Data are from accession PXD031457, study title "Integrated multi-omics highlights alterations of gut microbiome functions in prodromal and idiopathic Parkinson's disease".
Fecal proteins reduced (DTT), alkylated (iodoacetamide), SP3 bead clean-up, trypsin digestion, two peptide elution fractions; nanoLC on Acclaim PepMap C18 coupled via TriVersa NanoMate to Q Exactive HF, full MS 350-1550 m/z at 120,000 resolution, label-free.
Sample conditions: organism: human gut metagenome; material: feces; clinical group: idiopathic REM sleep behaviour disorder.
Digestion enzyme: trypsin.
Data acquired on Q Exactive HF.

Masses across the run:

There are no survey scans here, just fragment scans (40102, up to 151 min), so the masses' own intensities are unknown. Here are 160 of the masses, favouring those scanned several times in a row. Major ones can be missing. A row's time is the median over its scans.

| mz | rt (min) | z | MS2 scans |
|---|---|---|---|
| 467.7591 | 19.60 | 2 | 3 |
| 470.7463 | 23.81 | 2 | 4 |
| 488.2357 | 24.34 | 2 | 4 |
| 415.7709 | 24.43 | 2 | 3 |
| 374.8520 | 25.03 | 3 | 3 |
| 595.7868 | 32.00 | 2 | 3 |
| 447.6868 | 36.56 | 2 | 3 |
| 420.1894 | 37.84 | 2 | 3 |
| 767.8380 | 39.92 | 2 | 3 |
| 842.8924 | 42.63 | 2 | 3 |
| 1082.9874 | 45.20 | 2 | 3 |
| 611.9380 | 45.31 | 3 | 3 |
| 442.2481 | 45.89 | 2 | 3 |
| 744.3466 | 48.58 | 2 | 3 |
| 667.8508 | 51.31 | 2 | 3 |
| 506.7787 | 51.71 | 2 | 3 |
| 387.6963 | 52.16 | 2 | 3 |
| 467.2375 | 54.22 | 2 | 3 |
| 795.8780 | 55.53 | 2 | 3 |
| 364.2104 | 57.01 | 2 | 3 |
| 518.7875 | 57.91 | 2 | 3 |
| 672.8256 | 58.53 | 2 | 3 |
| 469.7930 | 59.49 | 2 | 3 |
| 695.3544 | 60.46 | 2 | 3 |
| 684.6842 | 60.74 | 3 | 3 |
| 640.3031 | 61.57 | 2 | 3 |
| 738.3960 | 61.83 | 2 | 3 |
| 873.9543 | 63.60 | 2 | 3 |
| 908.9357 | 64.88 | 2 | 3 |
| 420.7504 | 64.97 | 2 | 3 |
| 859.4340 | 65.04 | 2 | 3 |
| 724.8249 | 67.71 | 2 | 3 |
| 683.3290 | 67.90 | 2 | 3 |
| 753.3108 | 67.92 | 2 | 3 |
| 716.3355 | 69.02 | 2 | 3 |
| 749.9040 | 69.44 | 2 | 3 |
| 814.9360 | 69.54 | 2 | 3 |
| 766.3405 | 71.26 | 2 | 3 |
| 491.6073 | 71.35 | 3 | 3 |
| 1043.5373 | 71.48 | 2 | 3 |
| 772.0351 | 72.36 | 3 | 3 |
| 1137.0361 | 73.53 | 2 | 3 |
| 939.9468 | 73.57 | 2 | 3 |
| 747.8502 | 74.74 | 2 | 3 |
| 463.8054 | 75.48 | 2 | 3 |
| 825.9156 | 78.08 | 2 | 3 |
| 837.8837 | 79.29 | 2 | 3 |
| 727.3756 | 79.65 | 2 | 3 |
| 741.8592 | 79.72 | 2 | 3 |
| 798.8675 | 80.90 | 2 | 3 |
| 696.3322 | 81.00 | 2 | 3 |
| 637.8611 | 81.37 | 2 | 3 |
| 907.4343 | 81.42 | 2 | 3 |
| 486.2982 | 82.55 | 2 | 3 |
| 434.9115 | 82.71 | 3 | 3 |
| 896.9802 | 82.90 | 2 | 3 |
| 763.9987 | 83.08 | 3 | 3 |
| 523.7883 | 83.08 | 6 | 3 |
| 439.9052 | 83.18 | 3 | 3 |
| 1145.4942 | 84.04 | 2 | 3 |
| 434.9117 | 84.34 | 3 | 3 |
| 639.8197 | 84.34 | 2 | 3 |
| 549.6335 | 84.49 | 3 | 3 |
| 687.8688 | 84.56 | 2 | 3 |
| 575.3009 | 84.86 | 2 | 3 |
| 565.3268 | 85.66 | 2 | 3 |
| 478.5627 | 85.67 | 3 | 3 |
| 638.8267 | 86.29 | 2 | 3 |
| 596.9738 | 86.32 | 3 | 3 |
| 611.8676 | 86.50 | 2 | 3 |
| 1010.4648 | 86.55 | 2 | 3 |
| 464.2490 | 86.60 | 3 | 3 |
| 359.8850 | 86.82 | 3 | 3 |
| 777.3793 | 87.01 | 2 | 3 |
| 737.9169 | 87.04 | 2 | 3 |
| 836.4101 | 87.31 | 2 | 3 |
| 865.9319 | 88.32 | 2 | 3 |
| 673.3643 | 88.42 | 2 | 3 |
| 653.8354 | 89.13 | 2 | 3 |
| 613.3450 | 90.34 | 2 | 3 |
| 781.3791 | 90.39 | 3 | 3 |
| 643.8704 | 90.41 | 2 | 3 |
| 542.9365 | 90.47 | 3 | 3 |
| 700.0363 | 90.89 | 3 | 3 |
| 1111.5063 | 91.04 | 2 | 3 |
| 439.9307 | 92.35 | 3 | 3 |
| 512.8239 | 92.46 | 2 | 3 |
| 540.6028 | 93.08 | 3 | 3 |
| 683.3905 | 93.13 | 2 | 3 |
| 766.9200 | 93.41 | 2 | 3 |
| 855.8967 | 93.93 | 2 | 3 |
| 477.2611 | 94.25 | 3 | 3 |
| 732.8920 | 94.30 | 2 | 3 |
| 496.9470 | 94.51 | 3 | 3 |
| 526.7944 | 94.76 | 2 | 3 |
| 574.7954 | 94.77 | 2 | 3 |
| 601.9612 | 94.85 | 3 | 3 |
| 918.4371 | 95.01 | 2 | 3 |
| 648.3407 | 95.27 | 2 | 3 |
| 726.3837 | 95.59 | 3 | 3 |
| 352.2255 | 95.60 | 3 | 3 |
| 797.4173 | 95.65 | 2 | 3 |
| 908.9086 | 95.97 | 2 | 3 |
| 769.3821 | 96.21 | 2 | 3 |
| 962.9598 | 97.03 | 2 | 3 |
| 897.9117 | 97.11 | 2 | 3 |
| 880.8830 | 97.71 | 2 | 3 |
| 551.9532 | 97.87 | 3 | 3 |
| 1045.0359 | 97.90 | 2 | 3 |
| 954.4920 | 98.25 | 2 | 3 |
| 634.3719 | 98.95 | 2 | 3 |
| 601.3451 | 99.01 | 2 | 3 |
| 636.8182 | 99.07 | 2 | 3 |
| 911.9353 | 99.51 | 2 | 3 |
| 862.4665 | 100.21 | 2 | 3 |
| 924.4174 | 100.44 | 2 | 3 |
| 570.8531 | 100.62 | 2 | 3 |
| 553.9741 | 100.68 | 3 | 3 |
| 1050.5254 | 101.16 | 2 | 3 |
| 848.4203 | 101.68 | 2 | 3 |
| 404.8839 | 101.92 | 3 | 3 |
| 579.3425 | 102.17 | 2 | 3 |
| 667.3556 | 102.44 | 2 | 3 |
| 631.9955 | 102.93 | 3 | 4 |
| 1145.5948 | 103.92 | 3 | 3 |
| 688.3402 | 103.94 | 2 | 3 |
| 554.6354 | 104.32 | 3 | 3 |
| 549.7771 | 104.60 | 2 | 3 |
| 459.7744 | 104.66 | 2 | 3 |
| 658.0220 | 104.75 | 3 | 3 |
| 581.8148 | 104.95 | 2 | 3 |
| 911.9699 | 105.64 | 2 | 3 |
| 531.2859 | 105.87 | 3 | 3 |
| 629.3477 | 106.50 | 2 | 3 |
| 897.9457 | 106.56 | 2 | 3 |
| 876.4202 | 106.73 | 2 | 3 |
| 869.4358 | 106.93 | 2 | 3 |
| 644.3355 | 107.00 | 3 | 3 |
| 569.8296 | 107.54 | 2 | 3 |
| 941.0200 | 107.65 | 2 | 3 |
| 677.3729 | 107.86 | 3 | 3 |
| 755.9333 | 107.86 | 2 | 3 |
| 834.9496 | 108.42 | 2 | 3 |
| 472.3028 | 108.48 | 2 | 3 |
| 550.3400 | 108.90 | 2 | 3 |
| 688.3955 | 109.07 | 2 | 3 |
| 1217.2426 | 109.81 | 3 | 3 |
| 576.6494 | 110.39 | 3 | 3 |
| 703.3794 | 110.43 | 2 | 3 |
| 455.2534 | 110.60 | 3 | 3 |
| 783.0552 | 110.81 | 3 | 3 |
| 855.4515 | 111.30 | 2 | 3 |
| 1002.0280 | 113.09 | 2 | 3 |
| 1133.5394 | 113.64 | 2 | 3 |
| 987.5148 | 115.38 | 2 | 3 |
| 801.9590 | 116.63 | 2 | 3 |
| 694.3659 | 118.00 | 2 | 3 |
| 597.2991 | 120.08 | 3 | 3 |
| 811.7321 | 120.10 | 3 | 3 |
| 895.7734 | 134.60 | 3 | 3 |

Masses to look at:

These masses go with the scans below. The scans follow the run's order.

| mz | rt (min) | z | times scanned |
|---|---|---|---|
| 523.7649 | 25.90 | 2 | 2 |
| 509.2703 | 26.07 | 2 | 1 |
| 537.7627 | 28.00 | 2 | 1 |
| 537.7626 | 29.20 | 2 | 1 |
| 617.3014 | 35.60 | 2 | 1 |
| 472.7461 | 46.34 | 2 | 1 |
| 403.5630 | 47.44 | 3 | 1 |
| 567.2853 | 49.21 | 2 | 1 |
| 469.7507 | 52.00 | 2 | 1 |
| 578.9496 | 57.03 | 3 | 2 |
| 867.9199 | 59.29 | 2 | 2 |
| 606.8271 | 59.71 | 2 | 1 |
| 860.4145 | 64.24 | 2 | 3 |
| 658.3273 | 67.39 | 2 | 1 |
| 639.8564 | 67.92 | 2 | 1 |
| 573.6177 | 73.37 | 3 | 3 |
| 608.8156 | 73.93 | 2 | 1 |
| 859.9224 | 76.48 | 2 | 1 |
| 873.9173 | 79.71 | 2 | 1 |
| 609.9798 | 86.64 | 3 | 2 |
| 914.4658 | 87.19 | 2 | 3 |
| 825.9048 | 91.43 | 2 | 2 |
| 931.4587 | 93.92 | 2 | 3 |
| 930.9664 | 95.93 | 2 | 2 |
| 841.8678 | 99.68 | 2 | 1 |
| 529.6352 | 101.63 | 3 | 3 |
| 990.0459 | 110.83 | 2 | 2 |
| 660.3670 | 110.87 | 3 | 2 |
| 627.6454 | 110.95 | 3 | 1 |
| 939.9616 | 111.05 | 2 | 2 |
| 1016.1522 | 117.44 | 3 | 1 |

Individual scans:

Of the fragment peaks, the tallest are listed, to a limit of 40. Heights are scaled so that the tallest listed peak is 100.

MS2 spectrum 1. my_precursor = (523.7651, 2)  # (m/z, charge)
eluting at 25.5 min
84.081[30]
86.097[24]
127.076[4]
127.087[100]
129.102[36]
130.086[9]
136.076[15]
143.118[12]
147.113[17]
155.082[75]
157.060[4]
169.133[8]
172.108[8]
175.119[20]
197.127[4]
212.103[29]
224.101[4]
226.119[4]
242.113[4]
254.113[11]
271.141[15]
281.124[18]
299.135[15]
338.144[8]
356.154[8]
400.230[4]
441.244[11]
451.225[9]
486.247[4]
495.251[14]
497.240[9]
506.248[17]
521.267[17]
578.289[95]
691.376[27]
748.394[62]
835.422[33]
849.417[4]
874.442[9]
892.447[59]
Interpreted peaks: immonium L/I at 86.10, a2 at 127.09, b2 at 155.08, y1 at 175.12, b3 at 212.10, int(PGS-H2O) at 224.10, int(PGS) at 242.11, a4 at 271.14, b4-H2O at 281.12, b4 at 299.14, b5-H2O at 338.14, b5 at 356.15, b6-H2O at 451.23, y11-H2O^2+ at 486.25, y11^2+ at 495.25, y5 at 521.27, y6 at 578.29, y7 at 691.38, y8 at 748.39, y9 at 835.42, y10-H2O at 874.44, y10 at 892.45
Interpretation: GPGSGLGGTSTR
Estimated probability: 99%

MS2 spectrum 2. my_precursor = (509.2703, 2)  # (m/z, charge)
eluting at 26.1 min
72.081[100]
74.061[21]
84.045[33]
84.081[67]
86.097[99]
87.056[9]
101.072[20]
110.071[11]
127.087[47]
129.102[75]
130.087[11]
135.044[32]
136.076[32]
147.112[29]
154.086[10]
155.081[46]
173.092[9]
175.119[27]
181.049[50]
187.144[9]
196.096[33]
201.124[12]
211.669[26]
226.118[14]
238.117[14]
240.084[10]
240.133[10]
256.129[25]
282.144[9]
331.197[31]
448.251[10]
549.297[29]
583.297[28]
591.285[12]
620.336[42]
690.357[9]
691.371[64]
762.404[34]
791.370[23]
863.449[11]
Interpreted peaks: immonium V at 72.08, immonium T at 74.06, a2 at 127.09, b2 at 155.08, y1 at 175.12, b3-H2O at 238.12, b3 at 256.13, y4 at 448.25, y5 at 549.30, y6 at 620.34, y7 at 691.37, y8 at 762.40, y9 at 863.45
Interpretation: GPTAAATSVSR
Estimated probability: 99%

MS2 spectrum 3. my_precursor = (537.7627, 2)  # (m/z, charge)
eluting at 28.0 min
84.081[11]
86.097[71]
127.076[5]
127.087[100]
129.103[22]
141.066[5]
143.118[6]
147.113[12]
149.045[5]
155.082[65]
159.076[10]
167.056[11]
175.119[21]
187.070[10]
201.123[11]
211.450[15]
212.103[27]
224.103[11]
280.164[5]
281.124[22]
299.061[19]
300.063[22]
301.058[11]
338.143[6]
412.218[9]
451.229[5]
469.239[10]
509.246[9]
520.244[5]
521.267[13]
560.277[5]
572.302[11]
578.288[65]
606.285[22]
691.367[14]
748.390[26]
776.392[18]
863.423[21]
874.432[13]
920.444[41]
Compared with scan 1, the neutral mass is about 28.00 Da heavier. Recurring here: that scan's b2, b3, y1, y5, y6, y7 and y8. Moved by the same mass, divided by the ion's charge: scan 1's y9 to 863.42, y10 to 920.44, y11^2+ to 509.25.
Interpreted peaks: immonium L/I at 86.10, a2 at 127.09, int(GT-H2O) at 141.07, b2 at 155.08, int(GT) at 159.08, y1 at 175.12, b3 at 212.10, y11^2+ at 509.25, y5 at 521.27, y6-H2O at 560.28, y6 at 578.29, y7 at 691.37, y8 at 748.39, y9 at 863.42, y10 at 920.44
Interpretation: GPGS(+27.99)GLGGTSTR
Estimated probability: 60%

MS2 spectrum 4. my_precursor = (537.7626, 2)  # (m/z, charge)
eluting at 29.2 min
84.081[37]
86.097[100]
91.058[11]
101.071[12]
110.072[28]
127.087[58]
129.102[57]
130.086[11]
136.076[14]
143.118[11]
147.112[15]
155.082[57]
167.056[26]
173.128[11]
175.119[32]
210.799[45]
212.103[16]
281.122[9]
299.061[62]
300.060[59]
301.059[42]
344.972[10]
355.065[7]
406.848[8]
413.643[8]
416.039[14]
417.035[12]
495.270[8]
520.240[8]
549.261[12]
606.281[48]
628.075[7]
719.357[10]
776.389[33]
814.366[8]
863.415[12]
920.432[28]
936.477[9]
Interpreted peaks: immonium L/I at 86.10, a2 at 127.09, b2 at 155.08, y1 at 175.12, b3 at 212.10, b4-H2O at 281.12, y5 at 549.26, y6 at 606.28, y7 at 719.36, y8 at 776.39, y9 at 863.42, y10 at 920.43
Interpretation: GPGSGLGGTS(+27.99)TR
Estimated probability: 35%
Other candidates: GPGSGLGGT(+27.99)STR [25%]; GPGSGLGGTST(+27.99)R [25%]
The fragments leave the site open.

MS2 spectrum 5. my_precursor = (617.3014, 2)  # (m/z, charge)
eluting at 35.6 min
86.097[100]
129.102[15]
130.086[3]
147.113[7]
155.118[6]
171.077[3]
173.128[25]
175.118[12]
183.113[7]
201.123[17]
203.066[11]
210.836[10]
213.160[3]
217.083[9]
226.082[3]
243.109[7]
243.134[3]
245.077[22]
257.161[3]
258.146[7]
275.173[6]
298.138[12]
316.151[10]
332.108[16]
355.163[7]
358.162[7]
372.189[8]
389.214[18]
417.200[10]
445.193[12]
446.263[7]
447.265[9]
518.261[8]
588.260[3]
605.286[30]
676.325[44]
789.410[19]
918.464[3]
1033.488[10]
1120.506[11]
Interpreted peaks: immonium L/I at 86.10, y1-H2O at 129.10, y1-NH3 at 130.09, y1 at 147.11, a2 at 173.13, b2-H2O at 183.11, b2 at 201.12, int(SD) at 203.07, int(SE) at 217.08, int(NQ) at 243.11, int(EL) at 243.13, int(DE) at 245.08, y2-H2O at 257.16, y2-NH3 at 258.15, y2 at 275.17, b3-H2O at 298.14, b3 at 316.15, int(SDE) at 332.11, int(DEL) at 358.16, y3-NH3 at 372.19, y3 at 389.21, a4 at 417.20, b4 at 445.19, y4 at 518.26, y5-NH3 at 588.26, y5 at 605.29, y6 at 676.33, y7 at 789.41, y8 at 918.46, y9 at 1033.49, y10 at 1120.51
Interpretation: LSDELASENQK
Estimated probability: 99%

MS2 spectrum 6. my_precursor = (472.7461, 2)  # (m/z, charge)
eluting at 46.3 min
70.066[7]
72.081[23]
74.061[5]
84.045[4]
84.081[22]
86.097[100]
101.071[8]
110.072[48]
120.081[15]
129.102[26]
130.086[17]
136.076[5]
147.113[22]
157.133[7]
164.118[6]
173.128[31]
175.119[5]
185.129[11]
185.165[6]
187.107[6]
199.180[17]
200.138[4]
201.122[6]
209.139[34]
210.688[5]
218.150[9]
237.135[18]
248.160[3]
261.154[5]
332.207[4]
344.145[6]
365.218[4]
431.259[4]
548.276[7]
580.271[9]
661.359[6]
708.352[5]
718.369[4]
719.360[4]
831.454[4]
Interpreted peaks: immonium V at 72.08, immonium K-NH3 at 84.08, immonium L/I at 86.10, immonium H at 110.07, immonium F at 120.08, y1-H2O at 129.10, y1-NH3 at 130.09, y1 at 147.11, y2-H2O at 200.14, y2-NH3 at 201.12, a2 at 209.14, y2 at 218.15, b2 at 237.14, b3-H2O at 332.21, int(LDD) at 344.15, y3 at 365.22, b5 at 580.27, y6 at 708.35
Interpretation: HVLDDFAK
Estimated probability: 98%

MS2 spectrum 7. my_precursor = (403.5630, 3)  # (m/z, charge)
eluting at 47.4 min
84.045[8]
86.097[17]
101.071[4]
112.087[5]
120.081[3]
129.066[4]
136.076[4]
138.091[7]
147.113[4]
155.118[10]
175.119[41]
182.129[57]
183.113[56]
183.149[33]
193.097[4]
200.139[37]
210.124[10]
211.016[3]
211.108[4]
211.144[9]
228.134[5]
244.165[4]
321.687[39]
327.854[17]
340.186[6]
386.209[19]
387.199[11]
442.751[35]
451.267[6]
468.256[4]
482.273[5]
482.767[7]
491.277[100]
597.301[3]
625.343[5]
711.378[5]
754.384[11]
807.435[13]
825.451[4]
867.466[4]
Interpreted peaks: immonium E-H2O at 84.05, immonium L/I at 86.10, a1 at 101.07, immonium R-NH3 at 112.09, y1 at 175.12, int(PI-CO) at 183.15, a2 at 200.14, b2-H2O at 210.12, b2-NH3 at 211.11, int(PI) at 211.14, b2 at 228.13, y5^2+ at 321.69, y8^3+ at 327.85, int(PIE) at 340.19, y6^2+ at 386.21, y3 at 387.20, y7^2+ at 442.75, b8-H2O^2+ at 451.27, int(VRPD) at 468.26, y8-H2O^2+ at 482.27, y8-NH3^2+ at 482.77, y8^2+ at 491.28, y5-NH3 at 625.34, y6-NH3 at 754.38, y7-NH3 at 867.47
Interpretation: QVPIEVRPDR
Estimated probability: 99%

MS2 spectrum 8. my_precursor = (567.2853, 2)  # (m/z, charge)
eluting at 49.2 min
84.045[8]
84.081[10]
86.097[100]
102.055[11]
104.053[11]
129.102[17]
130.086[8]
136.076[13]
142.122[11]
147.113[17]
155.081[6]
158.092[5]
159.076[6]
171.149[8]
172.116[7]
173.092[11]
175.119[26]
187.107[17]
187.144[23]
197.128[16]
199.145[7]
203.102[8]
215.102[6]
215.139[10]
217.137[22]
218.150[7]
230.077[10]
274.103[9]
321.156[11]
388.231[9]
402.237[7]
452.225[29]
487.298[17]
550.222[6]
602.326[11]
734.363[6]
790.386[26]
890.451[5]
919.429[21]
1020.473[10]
Interpreted peaks: immonium E-H2O at 84.05, immonium L/I at 86.10, immonium E at 102.06, immonium M at 104.05, y1-NH3 at 158.09, int(VV-CO) at 171.15, y1 at 175.12, int(DV-CO) at 187.11, a2 at 187.14, b2-H2O at 197.13, int(VV) at 199.15, int(DV) at 215.10, b2 at 215.14, y3 at 388.23, y4 at 487.30, y5 at 602.33, y7 at 790.39, y8 at 919.43, y9 at 1020.47
Interpretation: ITEGMDVVNR
Estimated probability: 99%

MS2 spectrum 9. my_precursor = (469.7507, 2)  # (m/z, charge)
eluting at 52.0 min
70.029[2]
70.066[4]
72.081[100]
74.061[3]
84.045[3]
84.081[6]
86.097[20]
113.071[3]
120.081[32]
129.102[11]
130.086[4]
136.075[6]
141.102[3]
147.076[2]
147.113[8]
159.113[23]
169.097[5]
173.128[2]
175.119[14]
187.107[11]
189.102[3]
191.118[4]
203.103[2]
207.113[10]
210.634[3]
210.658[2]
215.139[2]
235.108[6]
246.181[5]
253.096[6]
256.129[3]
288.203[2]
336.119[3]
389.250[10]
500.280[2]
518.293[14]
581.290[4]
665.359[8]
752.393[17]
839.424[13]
Interpreted peaks: immonium V at 72.08, immonium T at 74.06, immonium E-H2O at 84.05, immonium L/I at 86.10, immonium F at 120.08, a2 at 159.11, b2-H2O at 169.10, y1 at 175.12, b2 at 187.11, int(SF-CO) at 207.11, int(TL) at 215.14, int(SF) at 235.11, b3-H2O at 256.13, y2 at 288.20, y3 at 389.25, y4-H2O at 500.28, y4 at 518.29, y5 at 665.36, y6 at 752.39, y7 at 839.42
Interpretation: VSSFETLR
Estimated probability: 99%

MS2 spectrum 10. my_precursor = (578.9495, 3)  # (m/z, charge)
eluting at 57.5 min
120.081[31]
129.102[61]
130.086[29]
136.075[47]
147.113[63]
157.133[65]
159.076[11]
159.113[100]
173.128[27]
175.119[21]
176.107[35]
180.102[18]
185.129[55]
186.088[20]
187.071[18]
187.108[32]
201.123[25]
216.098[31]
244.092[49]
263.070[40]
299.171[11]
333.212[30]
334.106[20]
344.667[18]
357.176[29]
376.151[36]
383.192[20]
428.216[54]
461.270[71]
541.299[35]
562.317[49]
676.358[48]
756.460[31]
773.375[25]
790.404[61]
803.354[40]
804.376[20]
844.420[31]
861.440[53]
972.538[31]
Interpreted peaks: y1-H2O at 129.10, y1-NH3 at 130.09, y1 at 147.11, a2 at 157.13, int(TG) at 159.08, int(SV-CO) at 159.11, b2 at 185.13, int(AN) at 186.09, int(DA) at 187.07, int(SV) at 187.11, int(NT) at 216.10, int(NE) at 244.09, int(M(+15.99)D) at 263.07, b3 at 299.17, y3 at 333.21, int(M(+15.99)DA) at 334.11, int(NEI) at 357.18, int(IM(+15.99)D) at 376.15, b4 at 428.22, y5 at 461.27, b5 at 541.30, y6 at 562.32, y7 at 676.36, y8-NH3 at 773.38, y8 at 790.40, b7 at 803.35, y9-NH3 at 844.42, y9 at 861.44
Interpretation: LANEIM(+15.99)DAANNTGASVK
Estimated probability: 99%

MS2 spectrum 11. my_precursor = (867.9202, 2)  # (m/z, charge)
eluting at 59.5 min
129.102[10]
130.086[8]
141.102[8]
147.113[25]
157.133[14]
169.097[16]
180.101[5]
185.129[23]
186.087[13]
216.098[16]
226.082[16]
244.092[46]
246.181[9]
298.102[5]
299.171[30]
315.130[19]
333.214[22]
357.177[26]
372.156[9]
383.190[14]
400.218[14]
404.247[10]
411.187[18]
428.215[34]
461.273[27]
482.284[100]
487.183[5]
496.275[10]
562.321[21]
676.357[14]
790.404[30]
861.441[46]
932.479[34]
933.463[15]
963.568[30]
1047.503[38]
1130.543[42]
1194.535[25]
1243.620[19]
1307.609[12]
The same neutral mass as scan 10, at another charge, but 2 min later. Recurring here: that scan's b4, y1, y3, y5, y6, y7, y8 and y9.
Interpreted peaks: y1-H2O at 129.10, y1-NH3 at 130.09, y1 at 147.11, a2 at 157.13, b2 at 185.13, int(AN) at 186.09, int(NT) at 216.10, int(NE-H2O) at 226.08, int(NE) at 244.09, y2 at 246.18, b3 at 299.17, int(ANE) at 315.13, y3 at 333.21, int(NEI) at 357.18, a4 at 400.22, y4 at 404.25, b4-NH3 at 411.19, b4 at 428.22, y5 at 461.27, y6 at 562.32, y7 at 676.36, y8 at 790.40, y9 at 861.44, y10 at 932.48, y11 at 1047.50, y12-CH4SO at 1130.54, y12 at 1194.54, y13-CH4SO at 1243.62, y13 at 1307.61
Interpretation: LANEIM(+15.99)DAANNTGASVK
Estimated probability: 99%

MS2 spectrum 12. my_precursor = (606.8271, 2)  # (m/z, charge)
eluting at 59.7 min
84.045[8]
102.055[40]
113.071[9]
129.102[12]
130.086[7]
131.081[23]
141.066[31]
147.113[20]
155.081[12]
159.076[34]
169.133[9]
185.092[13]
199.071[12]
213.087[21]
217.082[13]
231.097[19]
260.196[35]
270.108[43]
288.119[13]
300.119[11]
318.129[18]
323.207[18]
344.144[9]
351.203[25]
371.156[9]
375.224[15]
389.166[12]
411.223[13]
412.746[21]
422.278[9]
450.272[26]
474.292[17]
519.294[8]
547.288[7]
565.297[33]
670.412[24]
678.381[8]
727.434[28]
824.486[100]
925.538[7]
Interpreted peaks: y1-H2O at 129.10, y1-NH3 at 130.09, a2 at 131.08, b2-H2O at 141.07, y1 at 147.11, int(PG) at 155.08, b2 at 159.08, int(SQ(+0.98)-H2O) at 199.07, int(Q(+0.98)T-H2O) at 213.09, int(SQ(+0.98)) at 217.08, int(Q(+0.98)T) at 231.10, y2 at 260.20, b3-H2O at 270.11, b3 at 288.12, int(SQ(+0.98)T-H2O) at 300.12, int(SQ(+0.98)T) at 318.13, int(PGPV) at 351.20, b4-H2O at 371.16, y3 at 375.22, b4 at 389.17, int(PVVD) at 411.22, y8^2+ at 412.75, int(PGPVV) at 450.27, y4 at 474.29, int(PGPVVD) at 565.30, y6 at 670.41, y7 at 727.43, y8 at 824.49, y9 at 925.54
Interpretation: ASQ(+0.98)TPGPVVDLK
Estimated probability: 99%

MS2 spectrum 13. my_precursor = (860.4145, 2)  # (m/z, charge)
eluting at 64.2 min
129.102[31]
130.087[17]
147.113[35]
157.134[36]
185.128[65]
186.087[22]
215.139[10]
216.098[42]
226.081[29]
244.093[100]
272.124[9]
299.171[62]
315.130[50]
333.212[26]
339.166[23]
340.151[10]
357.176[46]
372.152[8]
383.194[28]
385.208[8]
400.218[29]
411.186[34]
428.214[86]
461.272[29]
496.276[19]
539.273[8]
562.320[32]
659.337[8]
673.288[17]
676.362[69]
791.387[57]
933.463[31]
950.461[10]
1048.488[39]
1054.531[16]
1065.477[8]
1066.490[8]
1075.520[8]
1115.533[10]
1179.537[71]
Against scan 11, the neutral mass is about 15.01 Da lighter. Recurring here: that scan's b2, b3, b4, y1, y3, y5, y6 and y7. Moved by the same mass: scan 11's y12 to 1179.54.
Interpreted peaks: y1-H2O at 129.10, y1-NH3 at 130.09, y1 at 147.11, a2 at 157.13, b2 at 185.13, int(AN) at 186.09, int(NT) at 216.10, int(NE-H2O) at 226.08, int(NE) at 244.09, b3 at 299.17, int(ANE) at 315.13, y3 at 333.21, int(NEI-H2O) at 339.17, int(NEI) at 357.18, int(AAN(+0.98)N) at 372.15, a4 at 400.22, b4-NH3 at 411.19, b4 at 428.21, y5 at 461.27, y6 at 562.32, y7-NH3 at 659.34, y7 at 676.36, y8 at 791.39, y10 at 933.46, y11 at 1048.49, y12 at 1179.54
Interpretation: LANEIMDAAN(+0.98)NTGASVK
Estimated probability: 95%

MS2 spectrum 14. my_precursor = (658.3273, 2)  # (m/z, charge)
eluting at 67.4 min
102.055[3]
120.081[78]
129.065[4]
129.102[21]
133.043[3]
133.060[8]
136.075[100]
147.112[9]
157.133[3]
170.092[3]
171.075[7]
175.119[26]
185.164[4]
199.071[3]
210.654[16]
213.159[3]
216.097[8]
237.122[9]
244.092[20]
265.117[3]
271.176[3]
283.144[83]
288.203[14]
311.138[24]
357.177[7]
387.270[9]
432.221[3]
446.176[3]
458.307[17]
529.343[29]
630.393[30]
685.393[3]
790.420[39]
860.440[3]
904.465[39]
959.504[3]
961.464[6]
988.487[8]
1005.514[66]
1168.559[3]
Interpreted peaks: immonium F at 120.08, immonium C(cam) at 133.04, immonium Y at 136.08, y1 at 175.12, int(VL-CO) at 185.16, int(VL) at 213.16, int(TN) at 216.10, int(YT-CO) at 237.12, int(YT) at 265.12, y2-NH3 at 271.18, a2 at 283.14, y2 at 288.20, b2 at 311.14, y3 at 387.27, y4 at 458.31, y5 at 529.34, y6 at 630.39, y7 at 790.42, y8 at 904.47, y9-NH3 at 988.49, y9 at 1005.51
Interpretation: FYTNC(+57.02)TAAVLR
Estimated probability: 99%

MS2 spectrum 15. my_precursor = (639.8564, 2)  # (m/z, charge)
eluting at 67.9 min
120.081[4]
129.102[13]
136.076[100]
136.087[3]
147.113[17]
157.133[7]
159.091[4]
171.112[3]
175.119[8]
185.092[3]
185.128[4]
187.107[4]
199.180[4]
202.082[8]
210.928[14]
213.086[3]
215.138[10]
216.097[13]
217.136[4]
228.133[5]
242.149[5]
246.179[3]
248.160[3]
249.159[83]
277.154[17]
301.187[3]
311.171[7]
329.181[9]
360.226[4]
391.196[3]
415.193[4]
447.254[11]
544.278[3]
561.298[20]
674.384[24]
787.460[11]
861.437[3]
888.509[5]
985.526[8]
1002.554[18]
Interpreted peaks: y1-H2O at 129.10, immonium Y at 136.08, y1 at 147.11, int(NS) at 202.08, int(TL) at 215.14, int(NT) at 216.10, int(IN) at 228.13, y2 at 246.18, a2 at 249.16, b2 at 277.15, y6-NH3^2+ at 329.18, y3 at 360.23, b3 at 391.20, int(NSNV) at 415.19, y4 at 447.25, y5-NH3 at 544.28, y5 at 561.30, y6 at 674.38, y7 at 787.46, y8 at 888.51, y9-NH3 at 985.53, y9 at 1002.55
Interpretation: YINTLINSNVK
Estimated probability: 99%

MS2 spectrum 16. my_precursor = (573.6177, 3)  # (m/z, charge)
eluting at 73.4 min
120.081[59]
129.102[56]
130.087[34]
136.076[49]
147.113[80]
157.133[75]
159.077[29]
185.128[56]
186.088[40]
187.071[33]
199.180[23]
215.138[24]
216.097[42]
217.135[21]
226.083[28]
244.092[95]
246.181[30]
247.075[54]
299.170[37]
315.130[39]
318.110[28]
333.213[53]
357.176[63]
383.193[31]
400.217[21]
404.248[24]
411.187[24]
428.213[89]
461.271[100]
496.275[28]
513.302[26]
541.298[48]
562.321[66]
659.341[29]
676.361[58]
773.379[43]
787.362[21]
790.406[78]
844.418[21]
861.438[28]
Compared with scan 13, this peptide measures about 0.98 Da lighter. Recurring here: scan 13's b2, b3, b4, y1, y3, y5, y6 and y7. Moved by the same mass: scan 13's y8 to 790.41.
Interpreted peaks: y1-H2O at 129.10, y1-NH3 at 130.09, y1 at 147.11, a2 at 157.13, int(TG) at 159.08, b2 at 185.13, int(AN) at 186.09, int(DA) at 187.07, int(NT) at 216.10, int(NE-H2O) at 226.08, int(NE) at 244.09, y2 at 246.18, int(MD) at 247.08, b3 at 299.17, int(ANE) at 315.13, int(MDA) at 318.11, y3 at 333.21, int(NEI) at 357.18, a4 at 400.22, y4 at 404.25, b4-NH3 at 411.19, b4 at 428.21, y5 at 461.27, a5 at 513.30, b5 at 541.30, y6 at 562.32, y7-NH3 at 659.34, y7 at 676.36, y8-NH3 at 773.38, b7 at 787.36, y8 at 790.41, y9-NH3 at 844.42, y9 at 861.44
Interpretation: LANEIMDAANNTGASVK
Estimated probability: 99%

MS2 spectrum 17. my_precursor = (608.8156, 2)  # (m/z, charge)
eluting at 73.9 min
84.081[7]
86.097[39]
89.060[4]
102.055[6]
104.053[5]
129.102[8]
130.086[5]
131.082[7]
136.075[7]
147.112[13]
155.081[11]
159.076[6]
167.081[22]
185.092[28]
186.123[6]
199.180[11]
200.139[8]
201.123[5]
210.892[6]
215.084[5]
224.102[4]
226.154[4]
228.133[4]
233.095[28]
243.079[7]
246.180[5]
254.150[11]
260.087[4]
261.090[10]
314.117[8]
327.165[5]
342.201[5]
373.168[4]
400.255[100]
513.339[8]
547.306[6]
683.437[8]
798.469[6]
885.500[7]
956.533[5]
Interpreted peaks: immonium K-NH3 at 84.08, immonium L/I at 86.10, a1 at 102.06, immonium M at 104.05, y1-H2O at 129.10, y1-NH3 at 130.09, int(AS-CO) at 131.08, y1 at 147.11, int(PG) at 155.08, int(AS) at 159.08, a2 at 233.10, b2-H2O at 243.08, y2 at 246.18, int(PGV) at 254.15, int(SN(+0.98)G) at 260.09, b2 at 261.09, b3-H2O at 314.12, int(SN(+0.98)GL) at 373.17, y4 at 400.26, y5 at 513.34, y7 at 683.44, y8 at 798.47, y9 at 885.50, y10 at 956.53
Interpretation: EMASN(+0.98)GLIPGVK
Estimated probability: 99%

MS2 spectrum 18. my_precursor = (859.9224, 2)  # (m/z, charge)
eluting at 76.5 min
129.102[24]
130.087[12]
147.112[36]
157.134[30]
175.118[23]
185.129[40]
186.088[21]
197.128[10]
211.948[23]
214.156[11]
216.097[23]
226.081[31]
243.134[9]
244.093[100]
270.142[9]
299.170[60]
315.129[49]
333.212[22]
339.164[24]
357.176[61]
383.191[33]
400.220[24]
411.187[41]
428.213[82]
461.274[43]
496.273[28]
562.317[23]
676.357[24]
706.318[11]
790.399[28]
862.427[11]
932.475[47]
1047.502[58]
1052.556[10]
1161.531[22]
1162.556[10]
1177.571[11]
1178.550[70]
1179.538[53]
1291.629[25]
Same neutral mass as scan 16, at another charge, but 3 min later. Shared peaks include that scan's b3, b4, y1, y3, y5, y6, y7 and y8.
Interpreted peaks: y1-H2O at 129.10, y1-NH3 at 130.09, y1 at 147.11, a2 at 157.13, b2 at 185.13, int(AN) at 186.09, int(NT) at 216.10, int(NE-H2O) at 226.08, int(EI) at 243.13, int(NE) at 244.09, b3 at 299.17, int(ANE) at 315.13, y3 at 333.21, int(NEI-H2O) at 339.16, int(NEI) at 357.18, a4 at 400.22, b4-NH3 at 411.19, b4 at 428.21, y5 at 461.27, y6 at 562.32, y7 at 676.36, y8 at 790.40, y10 at 932.48, y11 at 1047.50, y12-NH3 at 1161.53, y12 at 1178.55, y13 at 1291.63
Interpretation: LANEIMDAANNTGASVK
Estimated probability: 99%

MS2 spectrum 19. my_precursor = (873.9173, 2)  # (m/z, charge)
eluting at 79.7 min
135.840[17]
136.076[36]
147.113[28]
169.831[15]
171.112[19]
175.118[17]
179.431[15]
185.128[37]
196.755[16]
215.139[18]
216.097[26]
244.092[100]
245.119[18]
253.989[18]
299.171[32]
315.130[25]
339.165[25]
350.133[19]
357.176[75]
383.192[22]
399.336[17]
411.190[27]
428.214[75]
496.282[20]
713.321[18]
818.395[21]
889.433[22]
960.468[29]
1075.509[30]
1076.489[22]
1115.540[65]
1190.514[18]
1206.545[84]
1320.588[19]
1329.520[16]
Interpreted peaks: y1 at 147.11, b2 at 185.13, int(GAS(+27.99)) at 244.09, b3 at 299.17, int(ANE) at 315.13, int(NEI-H2O) at 339.17, int(NEI) at 357.18, b4-NH3 at 411.19, b4 at 428.21, y8 at 818.40, y9 at 889.43, y10 at 960.47, y11 at 1075.51, y12 at 1206.55
Interpretation: LANEIMDAANNTGAS(+27.99)VK
Estimated probability: 45%
Other candidates: LANEIMDAANNT(+27.99)GASVK [40%]
The fragments leave the site open.

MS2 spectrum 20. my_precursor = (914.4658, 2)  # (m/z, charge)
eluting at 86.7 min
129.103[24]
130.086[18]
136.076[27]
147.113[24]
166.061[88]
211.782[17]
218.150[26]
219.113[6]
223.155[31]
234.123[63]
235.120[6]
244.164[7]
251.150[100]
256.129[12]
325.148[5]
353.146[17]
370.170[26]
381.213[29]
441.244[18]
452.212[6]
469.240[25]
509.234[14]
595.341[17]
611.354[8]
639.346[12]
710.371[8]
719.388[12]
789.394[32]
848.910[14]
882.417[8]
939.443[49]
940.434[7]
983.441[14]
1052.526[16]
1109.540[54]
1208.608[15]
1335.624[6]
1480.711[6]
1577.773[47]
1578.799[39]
Interpreted peaks: y1-H2O at 129.10, y1-NH3 at 130.09, immonium Y at 136.08, y1 at 147.11, y2 at 218.15, a2 at 223.16, int(HP) at 235.12, b2 at 251.15, int(PGT) at 256.13, int(PGTN) at 370.17, y3 at 381.21, int(PGTNV) at 469.24, y5 at 595.34, y6 at 710.37, b7 at 719.39, y16^2+ at 789.39, y17-H2O^2+ at 848.91, y8 at 882.42, y9 at 939.44, y10 at 1052.53, y11 at 1109.54, y12 at 1208.61, y15 at 1480.71, y16 at 1577.77
Interpretation: IHPGTNVGIGGDDTLYAK
Estimated probability: 99%

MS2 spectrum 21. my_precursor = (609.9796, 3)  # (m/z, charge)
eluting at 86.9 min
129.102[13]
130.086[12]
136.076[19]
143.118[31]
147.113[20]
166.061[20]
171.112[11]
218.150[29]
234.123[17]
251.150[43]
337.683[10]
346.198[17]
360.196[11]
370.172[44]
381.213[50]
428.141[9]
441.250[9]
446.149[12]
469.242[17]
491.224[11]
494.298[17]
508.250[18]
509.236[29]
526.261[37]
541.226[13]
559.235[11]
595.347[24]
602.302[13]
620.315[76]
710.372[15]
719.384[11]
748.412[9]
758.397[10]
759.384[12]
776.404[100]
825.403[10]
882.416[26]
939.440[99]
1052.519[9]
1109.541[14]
Same neutral mass as scan 20, in a different charge state and at about the same time. Recurring here: that scan's y2, y3, y5, y6, y8, y9, y10 and y11.
Interpreted peaks: y1-H2O at 129.10, y1-NH3 at 130.09, immonium Y at 136.08, int(GI-CO) at 143.12, y1 at 147.11, int(GI) at 171.11, y2 at 218.15, b2 at 251.15, b7^2+ at 360.20, int(PGTN) at 370.17, y3 at 381.21, int(PGTNV) at 469.24, y4 at 494.30, int(PGTNVG) at 526.26, y5 at 595.35, b6-H2O at 602.30, b6 at 620.32, y6 at 710.37, b7 at 719.38, a8 at 748.41, b8-H2O at 758.40, b8-NH3 at 759.38, b8 at 776.40, y7 at 825.40, y8 at 882.42, y9 at 939.44, y10 at 1052.52, y11 at 1109.54
Interpretation: IHPGTNVGIGGDDTLYAK
Estimated probability: 99%

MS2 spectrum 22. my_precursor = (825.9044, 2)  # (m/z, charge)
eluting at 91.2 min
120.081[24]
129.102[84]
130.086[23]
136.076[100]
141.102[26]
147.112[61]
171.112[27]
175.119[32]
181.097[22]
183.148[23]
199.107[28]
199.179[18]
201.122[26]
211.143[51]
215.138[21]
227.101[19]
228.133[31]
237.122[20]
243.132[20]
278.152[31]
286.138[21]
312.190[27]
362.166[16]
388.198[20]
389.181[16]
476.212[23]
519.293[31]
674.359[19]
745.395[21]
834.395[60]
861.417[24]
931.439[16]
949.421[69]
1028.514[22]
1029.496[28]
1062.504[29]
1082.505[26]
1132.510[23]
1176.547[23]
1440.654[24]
Interpreted peaks: y1-H2O at 129.10, y1-NH3 at 130.09, immonium Y at 136.08, y1 at 147.11, int(PT-CO) at 171.11, int(PT-H2O) at 181.10, a2 at 183.15, int(PT) at 199.11, b2 at 211.14, int(EL-CO) at 215.14, int(NL) at 228.13, int(EL) at 243.13, y2 at 278.15, int(LDG) at 286.14, b3 at 312.19, int(PTY) at 362.17, y3-H2O at 388.20, y3-NH3 at 389.18, int(PTYN) at 476.21, y4 at 519.29, y7 at 834.40, y8 at 949.42, y9 at 1062.50, b10 at 1132.51, y10 at 1176.55, y12 at 1440.65
Interpretation: LPTYNLDGEELQMK
Estimated probability: 99%

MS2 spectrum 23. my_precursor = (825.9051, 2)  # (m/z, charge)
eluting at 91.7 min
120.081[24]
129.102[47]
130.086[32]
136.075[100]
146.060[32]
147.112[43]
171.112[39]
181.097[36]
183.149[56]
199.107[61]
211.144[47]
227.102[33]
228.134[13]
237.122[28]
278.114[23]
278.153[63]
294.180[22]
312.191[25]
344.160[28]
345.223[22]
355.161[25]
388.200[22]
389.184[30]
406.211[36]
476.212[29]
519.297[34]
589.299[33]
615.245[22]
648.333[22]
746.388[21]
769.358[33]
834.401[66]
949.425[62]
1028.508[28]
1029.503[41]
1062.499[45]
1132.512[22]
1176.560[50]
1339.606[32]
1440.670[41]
Same precursor as scan 22. Recurring here: scan 22's y1, y2, y4, y7, y8, y9, y10 and y12.
Interpreted peaks: y1-H2O at 129.10, y1-NH3 at 130.09, immonium Y at 136.08, y1 at 147.11, int(PT-CO) at 171.11, int(PT-H2O) at 181.10, a2 at 183.15, int(PT) at 199.11, b2 at 211.14, int(NL) at 228.13, int(YN) at 278.11, y2 at 278.15, b3-H2O at 294.18, b3 at 312.19, y3-H2O at 388.20, y3-NH3 at 389.18, y3 at 406.21, int(PTYN) at 476.21, y4 at 519.30, b5 at 589.30, y5 at 648.33, y13^2+ at 769.36, y7 at 834.40, y8 at 949.43, y9 at 1062.50, b10 at 1132.51, y10 at 1176.56, y11 at 1339.61, y12 at 1440.67
Interpretation: LPTYNLDGEELQMK
Estimated probability: 99%

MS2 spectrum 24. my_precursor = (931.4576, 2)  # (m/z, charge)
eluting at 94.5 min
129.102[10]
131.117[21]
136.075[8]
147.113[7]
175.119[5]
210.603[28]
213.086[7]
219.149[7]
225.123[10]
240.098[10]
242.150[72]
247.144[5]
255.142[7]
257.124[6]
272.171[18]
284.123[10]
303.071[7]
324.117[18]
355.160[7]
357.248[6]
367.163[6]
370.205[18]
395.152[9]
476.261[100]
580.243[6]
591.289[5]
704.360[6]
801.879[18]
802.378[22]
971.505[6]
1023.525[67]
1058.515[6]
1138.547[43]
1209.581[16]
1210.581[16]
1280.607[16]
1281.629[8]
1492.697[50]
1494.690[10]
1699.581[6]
Interpreted peaks: immonium Y at 136.08, y1 at 175.12, int(PD) at 213.09, b2-NH3 at 225.12, b2 at 242.15, y2-NH3 at 255.14, int(QQ) at 257.12, y2 at 272.17, int(PDA) at 284.12, int(PDAA) at 355.16, b3 at 370.21, y4 at 476.26, y5 at 591.29, y6 at 704.36, y15-H2O^2+ at 801.88, y15-NH3^2+ at 802.38, y9 at 1023.53, y10 at 1138.55, y11 at 1209.58, y11 isotope at 1210.58, y12 at 1280.61, y14 at 1492.70
Interpretation: IQQPDAAN(+0.98)GYVLDGFPR
Estimated probability: 99%

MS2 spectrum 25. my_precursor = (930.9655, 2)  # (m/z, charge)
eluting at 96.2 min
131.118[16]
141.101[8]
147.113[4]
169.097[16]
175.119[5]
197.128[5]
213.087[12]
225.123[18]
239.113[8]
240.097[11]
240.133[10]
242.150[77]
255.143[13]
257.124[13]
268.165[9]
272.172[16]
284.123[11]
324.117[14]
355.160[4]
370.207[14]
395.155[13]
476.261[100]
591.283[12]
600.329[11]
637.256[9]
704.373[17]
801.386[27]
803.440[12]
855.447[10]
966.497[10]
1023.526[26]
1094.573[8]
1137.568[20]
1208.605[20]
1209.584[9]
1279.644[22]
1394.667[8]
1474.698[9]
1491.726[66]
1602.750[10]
Compared with scan 24, the neutral mass is about 0.98 Da lighter. The peaks in common include that scan's b2, b3, y1, y2, y4, y5, y6 and y9. Moved by the same mass: scan 24's y10 to 1137.57, y11 to 1208.61, y12 to 1279.64, y14 to 1491.73.
Interpreted peaks: y1 at 175.12, int(PD) at 213.09, b2-NH3 at 225.12, b2 at 242.15, y2-NH3 at 255.14, int(QQ) at 257.12, y2 at 272.17, int(PDA) at 284.12, int(PDAA) at 355.16, b3 at 370.21, y4 at 476.26, y5 at 591.28, y6 at 704.37, y15-H2O^2+ at 801.39, y7 at 803.44, y8 at 966.50, y9 at 1023.53, y10 at 1137.57, y11 at 1208.61, y12 at 1279.64, y13 at 1394.67, y14-NH3 at 1474.70, y14 at 1491.73, y15-NH3 at 1602.75
Interpretation: IQQPDAANGYVLDGFPR
Estimated probability: 99%

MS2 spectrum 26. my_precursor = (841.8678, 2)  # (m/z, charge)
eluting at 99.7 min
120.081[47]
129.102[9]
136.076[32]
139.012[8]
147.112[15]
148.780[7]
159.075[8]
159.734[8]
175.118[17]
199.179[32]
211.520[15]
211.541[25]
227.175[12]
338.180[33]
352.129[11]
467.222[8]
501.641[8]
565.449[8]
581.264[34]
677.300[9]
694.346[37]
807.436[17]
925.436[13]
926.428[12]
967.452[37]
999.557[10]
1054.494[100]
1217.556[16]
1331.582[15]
Interpreted peaks: immonium F at 120.08, immonium Y at 136.08, y1 at 175.12, int(LL-CO) at 199.18, int(LL) at 227.18, y2 at 338.18, b3 at 352.13, y3 at 467.22, y4 at 581.26, y5 at 694.35, y6 at 807.44, y7 at 967.45, y8 at 1054.49, y9 at 1217.56, y10 at 1331.58
Interpretation: FGM(+15.99)NYSC(+57.02)LLNEYR
Estimated probability: 99%

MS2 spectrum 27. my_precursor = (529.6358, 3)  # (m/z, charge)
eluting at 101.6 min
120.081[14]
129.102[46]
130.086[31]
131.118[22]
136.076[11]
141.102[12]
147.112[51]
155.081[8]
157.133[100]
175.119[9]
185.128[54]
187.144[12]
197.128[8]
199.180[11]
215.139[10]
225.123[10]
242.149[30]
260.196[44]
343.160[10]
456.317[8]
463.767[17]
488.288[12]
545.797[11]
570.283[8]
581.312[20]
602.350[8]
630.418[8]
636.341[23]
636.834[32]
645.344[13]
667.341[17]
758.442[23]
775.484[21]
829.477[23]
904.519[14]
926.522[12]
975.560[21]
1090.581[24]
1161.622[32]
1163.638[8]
Interpreted peaks: y1-H2O at 129.10, y1-NH3 at 130.09, immonium Y at 136.08, y1 at 147.11, a2 at 157.13, b2 at 185.13, int(PV) at 197.13, int(LQ) at 242.15, y2 at 260.20, y4 at 456.32, y8^2+ at 488.29, y9^2+ at 545.80, y10^2+ at 581.31, y11-H2O^2+ at 636.34, y11-NH3^2+ at 636.83, y11^2+ at 645.34, y6 at 775.48, y7 at 904.52, y8 at 975.56, y9 at 1090.58, y10 at 1161.62
Interpretation: ALLQADAEYRPVLK
Estimated probability: 99%

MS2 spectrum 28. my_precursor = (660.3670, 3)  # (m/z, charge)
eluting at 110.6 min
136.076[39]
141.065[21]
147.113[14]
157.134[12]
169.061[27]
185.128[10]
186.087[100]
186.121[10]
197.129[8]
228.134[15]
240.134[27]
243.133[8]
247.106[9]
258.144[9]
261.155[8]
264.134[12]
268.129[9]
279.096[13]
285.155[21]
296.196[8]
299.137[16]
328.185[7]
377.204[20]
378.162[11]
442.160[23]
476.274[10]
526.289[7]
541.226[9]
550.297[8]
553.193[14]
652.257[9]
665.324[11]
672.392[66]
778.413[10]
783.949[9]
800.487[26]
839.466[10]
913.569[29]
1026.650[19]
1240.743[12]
Interpreted peaks: immonium Y at 136.08, y1 at 147.11, b2-NH3 at 169.06, b2 at 186.09, int(PV) at 197.13, int(VQ) at 228.13, y2-H2O at 258.14, b3-NH3 at 268.13, int(YD) at 279.10, b3 at 285.16, int(PVV) at 296.20, y6-NH3^2+ at 328.19, y3 at 377.20, int(YDV) at 378.16, int(YYD) at 442.16, y4 at 476.27, int(PVVTE) at 526.29, int(YYDV) at 541.23, y6 at 672.39, y13^2+ at 783.95, y7 at 800.49, y14-NH3^2+ at 839.47, y8 at 913.57, y9 at 1026.65, y11 at 1240.74
Interpretation: ANVQYYDVILKPVVTEK
Estimated probability: 99%

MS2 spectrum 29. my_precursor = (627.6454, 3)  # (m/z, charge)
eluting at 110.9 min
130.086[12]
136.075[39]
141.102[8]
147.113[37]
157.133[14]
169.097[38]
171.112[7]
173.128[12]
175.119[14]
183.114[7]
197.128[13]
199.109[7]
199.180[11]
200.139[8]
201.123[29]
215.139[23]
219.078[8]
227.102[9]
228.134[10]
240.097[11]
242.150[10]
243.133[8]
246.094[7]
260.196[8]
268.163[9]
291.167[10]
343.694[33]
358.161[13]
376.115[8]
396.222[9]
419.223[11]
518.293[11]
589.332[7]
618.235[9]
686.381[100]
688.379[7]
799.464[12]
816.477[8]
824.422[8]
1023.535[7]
Interpreted peaks: y1-NH3 at 130.09, int(PA-CO) at 141.10, y1 at 147.11, int(PA) at 169.10, int(AV) at 171.11, int(SI-CO) at 173.13, int(SI-H2O) at 183.11, int(VQ-CO) at 200.14, int(SI) at 201.12, a2 at 215.14, int(VQ) at 228.13, b2 at 243.13, int(PAV) at 268.16, y3 at 291.17, y7^2+ at 343.69, b3 at 358.16, int(EDM) at 376.12, int(PAVQ) at 396.22, y4 at 419.22, y5 at 518.29, y6 at 589.33, b5 at 618.24, y7 at 686.38, y8 at 799.46
Interpretation: IEDMEFDSILPAVQSGK at M+2
Estimated probability: 99%

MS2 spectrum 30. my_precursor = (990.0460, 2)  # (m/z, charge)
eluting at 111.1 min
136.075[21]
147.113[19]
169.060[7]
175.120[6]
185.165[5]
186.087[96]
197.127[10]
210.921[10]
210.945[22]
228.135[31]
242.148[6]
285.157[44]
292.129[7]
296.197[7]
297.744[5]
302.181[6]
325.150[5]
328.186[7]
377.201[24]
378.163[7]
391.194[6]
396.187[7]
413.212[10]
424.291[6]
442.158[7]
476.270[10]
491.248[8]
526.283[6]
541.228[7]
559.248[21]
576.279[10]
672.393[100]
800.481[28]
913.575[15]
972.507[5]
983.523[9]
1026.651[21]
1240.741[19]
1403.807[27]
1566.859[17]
Same neutral mass as scan 28, at another charge and at about the same time. Recurring here: scan 28's y1, y3, y4, y6, y7, y8, y9 and y11.
Interpreted peaks: immonium Y at 136.08, y1 at 147.11, b2-NH3 at 169.06, b2 at 186.09, int(PV) at 197.13, int(VQ) at 228.14, b3 at 285.16, int(QY) at 292.13, int(PVV) at 296.20, int(DVI) at 328.19, y3 at 377.20, int(YDV) at 378.16, int(VQY) at 391.19, b4-NH3 at 396.19, b4 at 413.21, int(KPVV) at 424.29, int(YYD) at 442.16, y4 at 476.27, int(YDVI) at 491.25, int(PVVTE) at 526.28, int(YYDV) at 541.23, b5-NH3 at 559.25, b5 at 576.28, y6 at 672.39, y7 at 800.48, y8 at 913.58, y9 at 1026.65, y11 at 1240.74, y12 at 1403.81, y13 at 1566.86
Interpretation: ANVQYYDVILKPVVTEK
Estimated probability: 99%

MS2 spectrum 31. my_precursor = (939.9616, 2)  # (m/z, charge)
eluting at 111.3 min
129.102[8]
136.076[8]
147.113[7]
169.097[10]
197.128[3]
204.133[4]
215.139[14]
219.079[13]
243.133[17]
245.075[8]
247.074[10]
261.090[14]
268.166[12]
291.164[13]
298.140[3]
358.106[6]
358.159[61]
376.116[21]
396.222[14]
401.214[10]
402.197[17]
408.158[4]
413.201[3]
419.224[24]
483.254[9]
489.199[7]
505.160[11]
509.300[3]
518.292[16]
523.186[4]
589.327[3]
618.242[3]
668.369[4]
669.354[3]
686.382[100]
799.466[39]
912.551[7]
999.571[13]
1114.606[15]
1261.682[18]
Interpreted peaks: y1-H2O at 129.10, y1 at 147.11, int(PA) at 169.10, y2 at 204.13, a2 at 215.14, int(DM-CO) at 219.08, b2 at 243.13, int(ED) at 245.08, int(DM) at 247.07, int(ME) at 261.09, int(PAV) at 268.17, y3 at 291.16, int(EDM-H2O) at 358.11, b3 at 358.16, int(EDM) at 376.12, int(PAVQ) at 396.22, y4-H2O at 401.21, y4-NH3 at 402.20, int(MEF) at 408.16, y4 at 419.22, int(PAVQS) at 483.25, b4 at 489.20, int(EDME) at 505.16, y5 at 518.29, int(DMEF) at 523.19, y6 at 589.33, b5 at 618.24, y7-H2O at 668.37, y7-NH3 at 669.35, y7 at 686.38, y8 at 799.47, y9 at 912.55, y10 at 999.57, y11 at 1114.61, y12 at 1261.68
Interpretation: IEDMEFDSILPAVQSGK
Estimated probability: 99%

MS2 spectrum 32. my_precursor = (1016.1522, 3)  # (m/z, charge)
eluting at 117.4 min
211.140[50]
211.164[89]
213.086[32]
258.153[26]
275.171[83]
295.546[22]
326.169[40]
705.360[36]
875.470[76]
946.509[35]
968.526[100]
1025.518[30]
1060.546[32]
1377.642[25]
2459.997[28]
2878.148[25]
Interpreted peaks: y3 at 275.17, y9 at 875.47, y10 at 946.51, y11 at 1060.55
Interpretation: TVGSDIANGEIM(+15.99)VMSFDTTNAGLTDTLAGK at M+1
Estimated probability: 30%
Other candidates: TVGSDIANGEIMVM(+15.99)SFDTTNAGLTDTLAGK at M+1 [30%]
The fragments leave the site open.

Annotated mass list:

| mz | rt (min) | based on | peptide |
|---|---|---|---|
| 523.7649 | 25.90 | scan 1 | GPGSGLGGTSTR |
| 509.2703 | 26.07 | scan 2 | GPTAAATSVSR |
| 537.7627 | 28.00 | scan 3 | GPGS(+27.99)GLGGTSTR (uncertain) |
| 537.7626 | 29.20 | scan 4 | GPGSGLGGTS(+27.99)TR (site uncertain) |
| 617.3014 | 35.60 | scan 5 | LSDELASENQK |
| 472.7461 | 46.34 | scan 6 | HVLDDFAK |
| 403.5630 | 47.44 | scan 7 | QVPIEVRPDR |
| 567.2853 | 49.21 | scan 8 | ITEGMDVVNR |
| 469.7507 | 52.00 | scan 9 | VSSFETLR |
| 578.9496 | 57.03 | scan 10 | LANEIM(+15.99)DAANNTGASVK |
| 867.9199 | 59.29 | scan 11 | LANEIM(+15.99)DAANNTGASVK |
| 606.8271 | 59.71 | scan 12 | ASQ(+0.98)TPGPVVDLK |
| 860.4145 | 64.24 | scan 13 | LANEIMDAAN(+0.98)NTGASVK |
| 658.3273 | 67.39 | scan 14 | FYTNC(+57.02)TAAVLR |
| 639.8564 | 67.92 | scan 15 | YINTLINSNVK |
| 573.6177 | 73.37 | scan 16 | LANEIMDAANNTGASVK |
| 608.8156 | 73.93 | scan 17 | EMASN(+0.98)GLIPGVK |
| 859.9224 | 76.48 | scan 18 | LANEIMDAANNTGASVK |
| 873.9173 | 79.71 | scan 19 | LANEIMDAANNTGAS(+27.99)VK (site uncertain) |
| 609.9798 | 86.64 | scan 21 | IHPGTNVGIGGDDTLYAK |
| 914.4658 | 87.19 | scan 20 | IHPGTNVGIGGDDTLYAK |
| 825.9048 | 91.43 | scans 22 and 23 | LPTYNLDGEELQMK |
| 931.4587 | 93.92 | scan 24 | IQQPDAAN(+0.98)GYVLDGFPR |
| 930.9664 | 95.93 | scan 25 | IQQPDAANGYVLDGFPR |
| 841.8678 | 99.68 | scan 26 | FGM(+15.99)NYSC(+57.02)LLNEYR |
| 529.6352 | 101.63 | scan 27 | ALLQADAEYRPVLK |
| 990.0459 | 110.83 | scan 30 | ANVQYYDVILKPVVTEK |
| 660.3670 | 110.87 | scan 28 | ANVQYYDVILKPVVTEK |
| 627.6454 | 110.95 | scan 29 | IEDMEFDSILPAVQSGK at M+2 |
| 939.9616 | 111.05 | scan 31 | IEDMEFDSILPAVQSGK |
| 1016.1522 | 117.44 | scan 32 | TVGSDIANGEIM(+15.99)VMSFDTTNAGLTDTLAGK at M+1 (only a guess) |